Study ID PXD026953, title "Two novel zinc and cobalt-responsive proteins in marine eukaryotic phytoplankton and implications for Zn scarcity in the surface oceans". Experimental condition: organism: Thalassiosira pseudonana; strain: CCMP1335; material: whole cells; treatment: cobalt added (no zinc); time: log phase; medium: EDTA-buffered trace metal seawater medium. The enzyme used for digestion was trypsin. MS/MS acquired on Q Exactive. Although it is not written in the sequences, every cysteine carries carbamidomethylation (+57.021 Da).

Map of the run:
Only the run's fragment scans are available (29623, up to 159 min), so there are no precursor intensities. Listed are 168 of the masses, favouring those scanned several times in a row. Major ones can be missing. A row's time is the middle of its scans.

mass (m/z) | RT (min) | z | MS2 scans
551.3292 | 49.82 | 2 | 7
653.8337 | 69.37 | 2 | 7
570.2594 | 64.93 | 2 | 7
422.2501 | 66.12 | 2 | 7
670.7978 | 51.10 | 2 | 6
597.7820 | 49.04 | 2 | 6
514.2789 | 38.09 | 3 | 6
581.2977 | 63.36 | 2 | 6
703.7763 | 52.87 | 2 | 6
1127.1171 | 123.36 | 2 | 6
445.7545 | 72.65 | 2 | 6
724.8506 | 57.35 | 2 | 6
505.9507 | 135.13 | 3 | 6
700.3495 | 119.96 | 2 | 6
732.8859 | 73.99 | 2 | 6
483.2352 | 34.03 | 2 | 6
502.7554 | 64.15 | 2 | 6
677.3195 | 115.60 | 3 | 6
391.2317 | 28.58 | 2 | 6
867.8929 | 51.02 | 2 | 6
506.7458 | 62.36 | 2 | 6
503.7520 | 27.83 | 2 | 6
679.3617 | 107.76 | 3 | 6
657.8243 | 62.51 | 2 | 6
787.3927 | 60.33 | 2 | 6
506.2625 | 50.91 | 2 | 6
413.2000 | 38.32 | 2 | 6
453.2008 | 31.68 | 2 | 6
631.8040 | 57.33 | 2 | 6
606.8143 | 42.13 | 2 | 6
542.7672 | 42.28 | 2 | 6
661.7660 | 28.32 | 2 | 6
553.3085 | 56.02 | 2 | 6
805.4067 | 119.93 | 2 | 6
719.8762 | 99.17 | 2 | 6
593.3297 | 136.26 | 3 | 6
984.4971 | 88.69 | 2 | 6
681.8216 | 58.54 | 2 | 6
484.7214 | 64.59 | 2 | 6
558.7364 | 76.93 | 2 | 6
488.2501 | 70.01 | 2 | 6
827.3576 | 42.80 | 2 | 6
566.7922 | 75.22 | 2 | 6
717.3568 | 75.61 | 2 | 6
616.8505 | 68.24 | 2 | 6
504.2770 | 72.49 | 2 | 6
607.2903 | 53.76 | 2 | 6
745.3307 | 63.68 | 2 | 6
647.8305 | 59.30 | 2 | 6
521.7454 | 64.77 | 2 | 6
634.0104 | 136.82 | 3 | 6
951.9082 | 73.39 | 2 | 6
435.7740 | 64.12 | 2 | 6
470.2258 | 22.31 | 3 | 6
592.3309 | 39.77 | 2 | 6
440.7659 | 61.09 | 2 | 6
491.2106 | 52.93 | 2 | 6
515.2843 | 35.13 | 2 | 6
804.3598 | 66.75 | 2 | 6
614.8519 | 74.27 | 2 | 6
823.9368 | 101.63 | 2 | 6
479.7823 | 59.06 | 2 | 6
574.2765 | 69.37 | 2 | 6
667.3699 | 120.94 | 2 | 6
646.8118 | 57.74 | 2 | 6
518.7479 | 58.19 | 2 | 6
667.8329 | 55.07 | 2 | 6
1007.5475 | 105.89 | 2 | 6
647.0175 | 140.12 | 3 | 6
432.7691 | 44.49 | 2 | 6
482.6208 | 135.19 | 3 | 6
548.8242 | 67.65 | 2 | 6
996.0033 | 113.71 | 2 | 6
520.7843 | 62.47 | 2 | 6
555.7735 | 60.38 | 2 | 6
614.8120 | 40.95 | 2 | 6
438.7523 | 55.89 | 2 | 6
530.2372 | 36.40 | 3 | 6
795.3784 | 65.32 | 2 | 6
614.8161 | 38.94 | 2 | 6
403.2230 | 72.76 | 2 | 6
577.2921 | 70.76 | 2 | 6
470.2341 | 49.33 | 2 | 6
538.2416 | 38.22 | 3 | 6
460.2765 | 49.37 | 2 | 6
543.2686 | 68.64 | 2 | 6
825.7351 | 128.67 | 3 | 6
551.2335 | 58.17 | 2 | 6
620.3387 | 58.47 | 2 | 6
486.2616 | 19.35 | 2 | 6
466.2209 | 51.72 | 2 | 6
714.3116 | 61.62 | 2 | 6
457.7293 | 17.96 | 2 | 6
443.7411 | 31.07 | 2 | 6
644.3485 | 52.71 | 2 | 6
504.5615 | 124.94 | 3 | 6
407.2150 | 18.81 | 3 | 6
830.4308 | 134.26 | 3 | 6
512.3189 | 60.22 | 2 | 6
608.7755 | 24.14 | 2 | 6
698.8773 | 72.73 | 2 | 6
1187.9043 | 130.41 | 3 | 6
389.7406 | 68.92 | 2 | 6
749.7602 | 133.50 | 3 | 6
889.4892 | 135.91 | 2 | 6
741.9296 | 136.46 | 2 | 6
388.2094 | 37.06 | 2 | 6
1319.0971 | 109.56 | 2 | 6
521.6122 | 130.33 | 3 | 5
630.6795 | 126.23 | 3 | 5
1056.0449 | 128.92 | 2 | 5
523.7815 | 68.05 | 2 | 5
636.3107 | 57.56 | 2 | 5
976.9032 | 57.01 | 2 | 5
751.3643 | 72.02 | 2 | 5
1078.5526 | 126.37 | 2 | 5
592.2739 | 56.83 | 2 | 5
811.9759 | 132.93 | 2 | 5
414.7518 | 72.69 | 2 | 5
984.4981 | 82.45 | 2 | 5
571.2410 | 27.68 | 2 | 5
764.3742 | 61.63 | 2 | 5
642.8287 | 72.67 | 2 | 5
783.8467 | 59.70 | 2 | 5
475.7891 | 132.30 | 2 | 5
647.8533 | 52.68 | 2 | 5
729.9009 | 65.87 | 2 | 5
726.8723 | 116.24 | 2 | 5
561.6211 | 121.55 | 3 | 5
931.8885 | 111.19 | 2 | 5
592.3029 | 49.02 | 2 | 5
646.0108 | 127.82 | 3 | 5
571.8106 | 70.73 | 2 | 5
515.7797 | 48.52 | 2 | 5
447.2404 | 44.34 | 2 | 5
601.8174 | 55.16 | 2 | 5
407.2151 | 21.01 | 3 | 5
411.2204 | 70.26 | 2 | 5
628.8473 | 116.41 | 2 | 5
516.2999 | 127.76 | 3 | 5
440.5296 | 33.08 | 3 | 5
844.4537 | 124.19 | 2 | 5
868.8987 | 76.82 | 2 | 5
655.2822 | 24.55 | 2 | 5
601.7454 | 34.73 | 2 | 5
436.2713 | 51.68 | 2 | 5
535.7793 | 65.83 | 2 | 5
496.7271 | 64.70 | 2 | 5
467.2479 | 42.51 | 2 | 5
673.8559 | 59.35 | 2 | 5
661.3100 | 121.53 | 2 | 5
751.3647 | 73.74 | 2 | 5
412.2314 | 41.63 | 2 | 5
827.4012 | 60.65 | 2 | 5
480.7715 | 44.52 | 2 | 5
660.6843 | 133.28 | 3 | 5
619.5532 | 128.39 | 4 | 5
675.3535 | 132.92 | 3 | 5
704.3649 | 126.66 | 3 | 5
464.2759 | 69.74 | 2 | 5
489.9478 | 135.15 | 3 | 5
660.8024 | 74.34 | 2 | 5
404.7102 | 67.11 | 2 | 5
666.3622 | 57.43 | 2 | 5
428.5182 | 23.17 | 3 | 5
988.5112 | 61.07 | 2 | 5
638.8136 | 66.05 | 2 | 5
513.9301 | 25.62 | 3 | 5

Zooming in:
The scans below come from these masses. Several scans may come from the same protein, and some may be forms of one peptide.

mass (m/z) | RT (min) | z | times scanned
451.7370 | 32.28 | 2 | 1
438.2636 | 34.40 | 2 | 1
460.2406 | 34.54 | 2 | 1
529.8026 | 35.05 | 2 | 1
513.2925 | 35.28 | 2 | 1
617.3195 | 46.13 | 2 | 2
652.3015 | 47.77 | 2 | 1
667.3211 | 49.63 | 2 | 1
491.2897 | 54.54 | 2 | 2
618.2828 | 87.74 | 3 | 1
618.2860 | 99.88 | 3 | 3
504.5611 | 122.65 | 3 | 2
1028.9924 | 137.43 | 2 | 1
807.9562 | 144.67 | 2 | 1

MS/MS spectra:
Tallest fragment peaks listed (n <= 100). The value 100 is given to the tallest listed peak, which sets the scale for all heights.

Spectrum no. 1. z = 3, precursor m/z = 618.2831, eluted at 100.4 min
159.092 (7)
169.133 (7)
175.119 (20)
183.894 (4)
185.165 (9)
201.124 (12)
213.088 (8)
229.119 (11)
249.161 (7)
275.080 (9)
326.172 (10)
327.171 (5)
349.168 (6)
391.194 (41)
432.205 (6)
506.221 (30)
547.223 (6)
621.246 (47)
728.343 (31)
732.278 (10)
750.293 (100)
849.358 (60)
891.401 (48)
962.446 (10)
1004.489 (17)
Explained peaks: 750.293 [y6], 849.358 [y7], 891.401 [b8], 621.246 [y5], 391.194 [y3], 728.343 [b7], 506.221 [y4], 175.119 [y1], 1004.489 [b9], 201.124 [int(DL-CO)], 229.119 [int(DL)], 732.278 [y6-H2O], 326.172 [int(PDL)], 962.446 [y8], 275.080 [b3], 213.088 [int(PD)]
Peptide call: GGCKPDLYLVEDDSER
Reliability: almost certain
Lower-ranked matches: none in contention

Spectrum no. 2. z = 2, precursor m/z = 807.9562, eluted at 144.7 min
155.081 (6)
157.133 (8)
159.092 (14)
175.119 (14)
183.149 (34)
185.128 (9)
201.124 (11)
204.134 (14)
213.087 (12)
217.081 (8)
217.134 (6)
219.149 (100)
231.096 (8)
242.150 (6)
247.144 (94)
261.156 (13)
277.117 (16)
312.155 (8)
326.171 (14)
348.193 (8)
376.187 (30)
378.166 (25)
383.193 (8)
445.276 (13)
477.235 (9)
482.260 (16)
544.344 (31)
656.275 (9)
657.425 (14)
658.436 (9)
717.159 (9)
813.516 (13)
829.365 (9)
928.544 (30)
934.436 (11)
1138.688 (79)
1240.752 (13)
Explained peaks: 219.149 [a2], 247.144 [b2], 1138.688 [y12], 544.344 [y6], 376.187 [b3], 928.544 [y10], 378.166 [int(FET)], 277.117 [int(FE)], 482.260 [int(PIDGV)], 657.425 [y7], 204.134 [y2], 326.171 [int(PID)], 261.156 [y3], 813.516 [y9], 445.276 [y5], 213.087 [int(ET-H2O)], 185.128 [int(AL)], 477.235 [b4], 383.193 [int(PIDG)], 231.096 [int(ET)], 348.193 [a3], 157.133 [int(AL-CO)], 242.150 [int(ALG)]
Peptide call: VFETPIDGVIVALGGK
Reliability: almost certain
Lower-ranked matches: none in contention

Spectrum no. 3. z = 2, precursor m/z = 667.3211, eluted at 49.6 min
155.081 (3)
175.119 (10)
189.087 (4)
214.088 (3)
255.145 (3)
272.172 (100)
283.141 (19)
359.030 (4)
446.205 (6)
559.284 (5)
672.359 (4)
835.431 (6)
Explained peaks: 272.172 [y2], 283.141 [int(PGQ)], 175.119 [y1], 446.205 [int(PGQY)], 835.431 [y7], 559.284 [y5], 189.087 [a2], 255.145 [y2-NH3], 155.081 [int(PG)]
Peptide call: DTPGQYIATDPR
Reliability: highly likely
Lower-ranked matches: none in contention

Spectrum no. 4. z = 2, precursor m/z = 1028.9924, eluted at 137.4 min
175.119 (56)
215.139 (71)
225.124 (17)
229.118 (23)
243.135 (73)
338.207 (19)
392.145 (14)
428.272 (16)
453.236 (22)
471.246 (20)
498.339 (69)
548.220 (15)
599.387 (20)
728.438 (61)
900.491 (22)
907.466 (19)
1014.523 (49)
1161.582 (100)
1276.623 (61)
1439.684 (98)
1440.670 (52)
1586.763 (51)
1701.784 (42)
Explained peaks: 1161.582 [y10], 1439.684 [y12], 243.135 [b2], 215.139 [a2], 498.339 [y4], 728.438 [y6], 1276.623 [y11], 175.119 [y1], 1586.763 [y13], 1014.523 [y9], 1701.784 [y14], 229.118 [int(LD)], 900.491 [y8], 453.236 [b4-H2O], 599.387 [y5], 471.246 [b4], 338.207 [b3-H2O], 225.124 [b2-H2O]
Peptide call: ELLDFYDFNGDETPIIR
Reliability: almost certain
Lower-ranked matches: none in contention

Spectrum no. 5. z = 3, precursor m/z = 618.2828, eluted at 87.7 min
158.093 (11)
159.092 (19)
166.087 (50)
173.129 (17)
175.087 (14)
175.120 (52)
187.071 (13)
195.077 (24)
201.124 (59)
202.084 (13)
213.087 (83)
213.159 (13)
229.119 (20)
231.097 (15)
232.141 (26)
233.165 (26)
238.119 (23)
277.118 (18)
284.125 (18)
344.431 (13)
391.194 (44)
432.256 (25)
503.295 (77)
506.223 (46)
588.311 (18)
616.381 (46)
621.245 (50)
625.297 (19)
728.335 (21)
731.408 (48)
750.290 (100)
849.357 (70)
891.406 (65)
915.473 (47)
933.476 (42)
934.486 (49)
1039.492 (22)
Same precursor as scan 1, but 13 min earlier. Shared peaks include scan 1's b7, b8, y1, y3, y4, y5, y6 and y7.
Explained peaks: 750.290 [y6], 849.357 [y7], 891.406 [b8], 175.120 [y1], 621.245 [y5], 506.223 [y4], 391.194 [y3], 728.335 [b7], 158.093 [y1-NH3]
Peptide call: GGCKPDLYLVEDDSER
Reliability: almost certain
Lower-ranked matches: none in contention

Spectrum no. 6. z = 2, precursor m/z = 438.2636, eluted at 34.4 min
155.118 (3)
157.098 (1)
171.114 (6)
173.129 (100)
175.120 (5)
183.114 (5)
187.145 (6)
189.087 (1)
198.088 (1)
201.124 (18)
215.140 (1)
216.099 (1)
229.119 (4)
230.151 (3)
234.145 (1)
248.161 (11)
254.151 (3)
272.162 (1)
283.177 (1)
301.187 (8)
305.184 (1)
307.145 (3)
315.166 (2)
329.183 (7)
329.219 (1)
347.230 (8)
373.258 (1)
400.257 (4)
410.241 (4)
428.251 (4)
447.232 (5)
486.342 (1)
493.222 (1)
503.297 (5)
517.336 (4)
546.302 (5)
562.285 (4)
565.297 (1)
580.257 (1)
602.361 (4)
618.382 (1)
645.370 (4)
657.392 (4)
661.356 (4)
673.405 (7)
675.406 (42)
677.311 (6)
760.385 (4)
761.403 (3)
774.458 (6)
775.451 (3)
Explained peaks: 173.129 [a2], 675.406 [y7], 201.124 [b2], 248.161 [y2], 347.230 [y3], 329.183 [int(GTGI)], 171.114 [int(GI)], 183.114 [b2-H2O], 657.392 [y7-H2O], 517.336 [y5], 254.151 [int(TGI-H2O)], 230.151 [a3], 315.166 [int(VGTG)], 198.088 [int(GTG-H2O)], 216.099 [int(GTG)], 618.382 [y6], 329.219 [y3-H2O], 272.162 [int(TGI)], 157.098 [int(VG)]
Peptide call: TVGTGIVTK
Reliability: almost certain
Lower-ranked matches: none in contention

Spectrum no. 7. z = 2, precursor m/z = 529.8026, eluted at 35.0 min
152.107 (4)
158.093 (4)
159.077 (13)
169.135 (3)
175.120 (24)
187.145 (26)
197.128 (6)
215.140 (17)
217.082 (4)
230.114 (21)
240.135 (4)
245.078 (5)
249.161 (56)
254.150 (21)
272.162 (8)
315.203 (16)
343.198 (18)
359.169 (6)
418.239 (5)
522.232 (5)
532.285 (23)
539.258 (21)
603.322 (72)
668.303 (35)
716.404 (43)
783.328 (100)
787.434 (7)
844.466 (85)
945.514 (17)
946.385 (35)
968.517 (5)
Explained peaks: 844.466 [y9], 603.322 [y6], 716.404 [y7], 187.145 [a2], 175.120 [y1], 532.285 [y5], 230.114 [int(TGA)], 254.150 [b3-H2O], 343.198 [b4], 215.140 [b2], 945.514 [y10], 315.203 [a4], 159.077 [int(TG)], 272.162 [b3], 197.128 [b2-H2O], 418.239 [y4], 158.093 [y1-NH3]
Peptide call: LTGAIANTAAR
Reliability: almost certain
Lower-ranked matches: none in contention

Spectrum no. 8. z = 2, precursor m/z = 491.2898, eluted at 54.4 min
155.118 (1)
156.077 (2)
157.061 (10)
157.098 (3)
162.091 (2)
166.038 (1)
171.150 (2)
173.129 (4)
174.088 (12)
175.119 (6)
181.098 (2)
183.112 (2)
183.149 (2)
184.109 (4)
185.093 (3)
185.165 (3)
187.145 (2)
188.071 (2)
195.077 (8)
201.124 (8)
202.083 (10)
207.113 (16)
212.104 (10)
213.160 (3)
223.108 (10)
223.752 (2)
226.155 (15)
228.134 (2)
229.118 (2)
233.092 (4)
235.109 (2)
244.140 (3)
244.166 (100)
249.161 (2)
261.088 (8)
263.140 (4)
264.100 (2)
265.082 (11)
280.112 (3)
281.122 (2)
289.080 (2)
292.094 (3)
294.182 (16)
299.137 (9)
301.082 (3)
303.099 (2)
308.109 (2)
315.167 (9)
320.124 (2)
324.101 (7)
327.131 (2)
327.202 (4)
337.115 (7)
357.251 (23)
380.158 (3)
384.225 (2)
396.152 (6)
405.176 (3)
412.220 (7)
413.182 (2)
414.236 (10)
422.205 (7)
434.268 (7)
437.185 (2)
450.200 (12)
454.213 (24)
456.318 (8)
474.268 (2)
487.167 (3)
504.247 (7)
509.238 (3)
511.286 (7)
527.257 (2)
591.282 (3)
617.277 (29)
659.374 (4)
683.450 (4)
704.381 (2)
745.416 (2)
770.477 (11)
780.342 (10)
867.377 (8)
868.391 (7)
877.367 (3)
Explained peaks: 244.166 [y2], 357.251 [y3], 226.155 [y2-H2O], 770.477 [y7], 212.104 [b2], 414.236 [int(SNLV)], 299.137 [b3], 315.167 [int(SNL)], 195.077 [b2-NH3], 456.318 [y4], 412.220 [int(PSNL)], 511.286 [int(PSNLV)], 434.268 [y8++], 396.152 [b4-NH3], 184.109 [a2], 327.202 [int(NLV)], 683.450 [y6], 509.238 [b5-NH3], 413.182 [b4], 281.122 [b3-H2O]
Peptide call: NPSNLVIPK
Reliability: almost certain
Lower-ranked matches: none in contention
Probable second peptide in the scan: NSYYCFK/2 at m/z 491.21, with 202.083 [b2], 294.182 [y2], 454.213 [y3], 617.277 [y4], 780.342 [y5], 867.377 [y6]

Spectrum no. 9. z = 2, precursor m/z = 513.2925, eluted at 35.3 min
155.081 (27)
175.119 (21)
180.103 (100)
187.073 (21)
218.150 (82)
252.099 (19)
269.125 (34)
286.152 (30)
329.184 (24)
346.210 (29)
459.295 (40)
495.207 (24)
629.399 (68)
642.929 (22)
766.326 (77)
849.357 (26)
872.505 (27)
Explained peaks: 218.150 [y2], 629.399 [y6], 459.295 [y4], 269.125 [b3], 346.210 [y3], 155.081 [b2], 329.184 [y3-NH3], 252.099 [b3-NH3]
Peptide call: GPNQGLIQAK
Reliability: almost certain
Lower-ranked matches: none in contention

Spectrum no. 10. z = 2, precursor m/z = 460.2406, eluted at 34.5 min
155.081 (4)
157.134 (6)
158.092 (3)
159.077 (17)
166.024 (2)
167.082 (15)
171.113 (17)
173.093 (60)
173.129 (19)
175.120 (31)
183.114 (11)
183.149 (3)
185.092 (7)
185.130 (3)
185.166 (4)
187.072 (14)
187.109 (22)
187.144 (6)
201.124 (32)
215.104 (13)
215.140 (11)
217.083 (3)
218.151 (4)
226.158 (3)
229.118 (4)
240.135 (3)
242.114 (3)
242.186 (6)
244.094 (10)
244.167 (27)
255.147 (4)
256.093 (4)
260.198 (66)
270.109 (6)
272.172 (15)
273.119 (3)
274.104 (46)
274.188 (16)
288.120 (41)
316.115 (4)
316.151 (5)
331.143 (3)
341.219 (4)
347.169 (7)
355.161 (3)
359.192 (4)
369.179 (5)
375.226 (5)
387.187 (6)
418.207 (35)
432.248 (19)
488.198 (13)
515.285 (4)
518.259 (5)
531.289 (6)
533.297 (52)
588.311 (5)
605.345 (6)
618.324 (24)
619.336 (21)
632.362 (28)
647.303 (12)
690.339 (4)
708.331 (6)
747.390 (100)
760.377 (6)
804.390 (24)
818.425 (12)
Explained peaks: 747.390 [y7], 260.198 [y2], 173.093 [b2], 533.297 [y5], 274.104 [int(TGD)], 288.120 [b3], 201.124 [int(VT)], 632.362 [y6], 187.109 [int(DV-CO)], 173.129 [int(VT-CO)], 432.248 [y4], 159.077 [int(TG)], 187.072 [int(AD)], 215.104 [int(DV)], 818.425 [y8], 183.114 [int(VT-H2O)], 270.109 [b3-H2O], 242.186 [y2-H2O], 387.187 [b4], 316.151 [int(DVT)], 369.179 [b4-H2O], 375.226 [y3], 515.285 [y5-H2O], 229.118 [int(DL)], 256.093 [int(TGD-H2O)], 155.081 [b2-H2O], 359.192 [a4]
Peptide call: TADVTGDLK
Reliability: almost certain
Lower-ranked matches: none in contention

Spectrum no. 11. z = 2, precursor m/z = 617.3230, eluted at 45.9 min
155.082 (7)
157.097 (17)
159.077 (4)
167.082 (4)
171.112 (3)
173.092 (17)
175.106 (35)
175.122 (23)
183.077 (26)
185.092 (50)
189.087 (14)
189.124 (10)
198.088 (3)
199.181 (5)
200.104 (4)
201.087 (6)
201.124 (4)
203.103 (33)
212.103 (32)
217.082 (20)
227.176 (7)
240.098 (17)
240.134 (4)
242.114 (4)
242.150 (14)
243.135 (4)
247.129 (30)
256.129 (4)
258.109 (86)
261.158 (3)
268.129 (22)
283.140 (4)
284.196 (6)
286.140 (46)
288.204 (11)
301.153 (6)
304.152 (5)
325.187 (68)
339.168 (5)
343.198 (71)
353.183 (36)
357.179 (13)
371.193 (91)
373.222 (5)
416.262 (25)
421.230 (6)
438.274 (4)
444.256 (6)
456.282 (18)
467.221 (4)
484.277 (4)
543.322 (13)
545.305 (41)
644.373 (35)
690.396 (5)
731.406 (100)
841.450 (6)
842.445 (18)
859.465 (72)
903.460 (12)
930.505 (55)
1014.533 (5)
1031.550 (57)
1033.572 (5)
Explained peaks: 731.406 [y6], 371.193 [int(EQL)], 258.109 [int(EQ)], 859.465 [y7], 1031.550 [y9], 930.505 [y8], 185.092 [b2-H2O], 286.140 [b3-H2O], 545.305 [y4], 353.183 [int(EQL-H2O)], 175.106 [a2], 644.373 [y5], 203.103 [b2], 416.262 [y3], 175.122 [y1], 842.445 [y7-NH3], 173.092 [int(TA)], 240.098 [int(EQ-H2O)], 242.150 [int(QL)], 357.179 [b4-H2O], 288.204 [y2], 155.082 [int(TA-H2O)], 841.450 [y7-H2O], 421.230 [y7-H2O++], 301.153 [int(TAQ)], 304.152 [b3], 1014.533 [y9-NH3], 283.140 [int(TAQ-H2O)], 200.104 [int(AQ)]
Peptide call: TTTAQSVEQLR
Reliability: almost certain
Lower-ranked matches: none in contention

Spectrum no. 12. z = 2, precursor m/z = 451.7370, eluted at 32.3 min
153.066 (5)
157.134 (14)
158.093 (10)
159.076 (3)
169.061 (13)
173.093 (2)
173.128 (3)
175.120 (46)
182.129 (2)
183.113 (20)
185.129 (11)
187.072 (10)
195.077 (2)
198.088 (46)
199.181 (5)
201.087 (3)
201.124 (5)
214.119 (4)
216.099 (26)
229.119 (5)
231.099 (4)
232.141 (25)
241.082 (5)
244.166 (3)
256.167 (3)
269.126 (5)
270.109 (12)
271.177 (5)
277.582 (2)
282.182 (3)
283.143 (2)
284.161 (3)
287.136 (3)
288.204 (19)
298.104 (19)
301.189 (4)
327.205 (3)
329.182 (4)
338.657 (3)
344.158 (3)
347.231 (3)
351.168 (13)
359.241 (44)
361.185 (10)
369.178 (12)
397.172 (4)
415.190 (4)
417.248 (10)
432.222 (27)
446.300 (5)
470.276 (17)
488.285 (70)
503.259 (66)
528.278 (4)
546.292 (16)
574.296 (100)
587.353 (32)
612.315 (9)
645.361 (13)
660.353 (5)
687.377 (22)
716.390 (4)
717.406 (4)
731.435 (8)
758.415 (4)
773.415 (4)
Explained peaks: 574.296 [y6], 503.259 [y5], 198.088 [b3-H2O], 175.120 [y1], 432.222 [y4], 216.099 [b3], 232.141 [y2], 687.377 [y7], 157.134 [int(AL-CO)], 169.061 [int(EG-H2O)], 185.129 [int(AL)], 187.072 [int(EG)], 158.093 [y1-NH3], 361.185 [y3], 301.189 [a4], 214.119 [int(AAA)], 329.182 [b4], 758.415 [y8], 415.190 [y4-NH3], 327.205 [int(ALAA)], 344.158 [y3-NH3], 159.076 [int(SA)], 256.167 [int(ALA)], 201.087 [int(AE)], 173.093 [int(AE-CO)]
Peptide call: GSALAAAEGR
Reliability: almost certain
Lower-ranked matches: none in contention

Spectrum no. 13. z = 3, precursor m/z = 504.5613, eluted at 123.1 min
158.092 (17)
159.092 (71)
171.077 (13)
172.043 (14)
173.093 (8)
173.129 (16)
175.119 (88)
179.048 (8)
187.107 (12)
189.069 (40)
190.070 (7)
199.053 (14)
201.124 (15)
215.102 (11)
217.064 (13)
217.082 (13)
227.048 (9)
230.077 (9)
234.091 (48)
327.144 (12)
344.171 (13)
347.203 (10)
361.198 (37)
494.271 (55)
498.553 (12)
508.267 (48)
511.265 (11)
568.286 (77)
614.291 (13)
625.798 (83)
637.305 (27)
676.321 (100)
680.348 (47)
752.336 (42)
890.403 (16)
Explained peaks: 676.321 [y10++], 175.119 [y1], 625.798 [y9++], 568.286 [y8++], 159.092 [immonium W], 234.091 [a2], 508.267 [y3], 752.336 [y5], 361.198 [y2], 637.305 [y4], 158.092 [y1-NH3], 344.171 [y2-NH3], 217.082 [int(TD)], 498.553 [precursor-H2O+++], 511.265 [y7++], 230.077 [int(DN)]
Peptide call: CTDNLRDEFWR
Reliability: almost certain
Lower-ranked matches: none in contention

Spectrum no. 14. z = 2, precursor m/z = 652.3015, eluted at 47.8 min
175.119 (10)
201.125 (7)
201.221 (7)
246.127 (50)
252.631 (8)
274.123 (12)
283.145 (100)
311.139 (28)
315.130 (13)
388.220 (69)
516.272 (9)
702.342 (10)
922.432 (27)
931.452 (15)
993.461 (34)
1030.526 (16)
Explained peaks: 283.145 [a2], 388.220 [y4], 993.461 [y11], 311.139 [b2], 922.432 [y10], 315.130 [int(GEGA)], 702.342 [y8], 516.272 [y6]
Peptide call: FYAGYGEGAPSGK
Reliability: highly likely
Lower-ranked matches: none in contention

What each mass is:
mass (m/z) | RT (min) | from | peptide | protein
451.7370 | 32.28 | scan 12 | GSALAAAEGR | Elongation factor Tu, chloroplastic (B8CA96)
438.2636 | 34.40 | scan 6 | TVGTGIVTK | Elongation factor Tu, chloroplastic (B8CA96)
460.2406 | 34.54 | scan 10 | TADVTGDLK | Elongation factor Tu, chloroplastic (B8CA96)
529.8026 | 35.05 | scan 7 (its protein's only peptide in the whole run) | LTGAIANTAAR | Tim17-like protein (B8LEX2) (rests on one peptide)
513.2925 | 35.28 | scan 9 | GPNQGLIQAK | Peptidyl-prolyl cis-trans isomerase (B8BRD2)
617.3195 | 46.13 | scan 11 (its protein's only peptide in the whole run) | TTTAQSVEQLR | Coatomer subunit zeta (B8C5G1) (rests on one peptide)
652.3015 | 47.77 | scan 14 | FYAGYGEGAPSGK | Peptidyl-prolyl cis-trans isomerase (B8BRD2)
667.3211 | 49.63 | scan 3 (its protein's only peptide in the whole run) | DTPGQYIATDPR | Spliceosome associated factor 3b, subunit 3 130kD spliceosome associated protein (B5YNU8) (rests on one peptide)
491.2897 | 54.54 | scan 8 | NPSNLVIPK | NAD(P)-binding domain-containing protein (B8CBE7)
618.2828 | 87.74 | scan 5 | GGCKPDLYLVEDDSER | Uncharacterized protein (B8CBZ7)
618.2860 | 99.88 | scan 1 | GGCKPDLYLVEDDSER | Uncharacterized protein (B8CBZ7)
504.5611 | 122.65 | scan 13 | CTDNLRDEFWR | Uncharacterized protein (B8CBZ7)
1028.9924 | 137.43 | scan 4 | ELLDFYDFNGDETPIIR | Elongation factor Tu, chloroplastic (B8CA96)
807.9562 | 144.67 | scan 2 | VFETPIDGVIVALGGK | NAD(P)-binding domain-containing protein (B8CBE7)

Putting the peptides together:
- Scans 1, 5 and 13: 2 peptides of Uncharacterized protein (THAPSDRAFT_24761, B8CBZ7, Thalassiosira pseudonana). These scans cover residues 58-73 and 78-88 of its 189 residues.
- Scans 2 and 8: 2 peptides of NAD(P)-binding domain-containing protein (THAPSDRAFT_9467, B8CBE7, Thalassiosira pseudonana). These scans cover residues 72-80 and 112-127 of its 277 residues.
- Scans 4, 6, 10 and 12: 4 peptides of Elongation factor Tu, chloroplastic (THAPSDRAFT_269616, B8CA96, Thalassiosira pseudonana). These scans cover residues 190-216, 371-379 and 419-427 of its 430 residues.
- Scans 9 and 14: 2 peptides of Peptidyl-prolyl cis-trans isomerase (THAPSDRAFT_1584, B8BRD2, Thalassiosira pseudonana). These scans cover residues 219-241 of its 262 residues.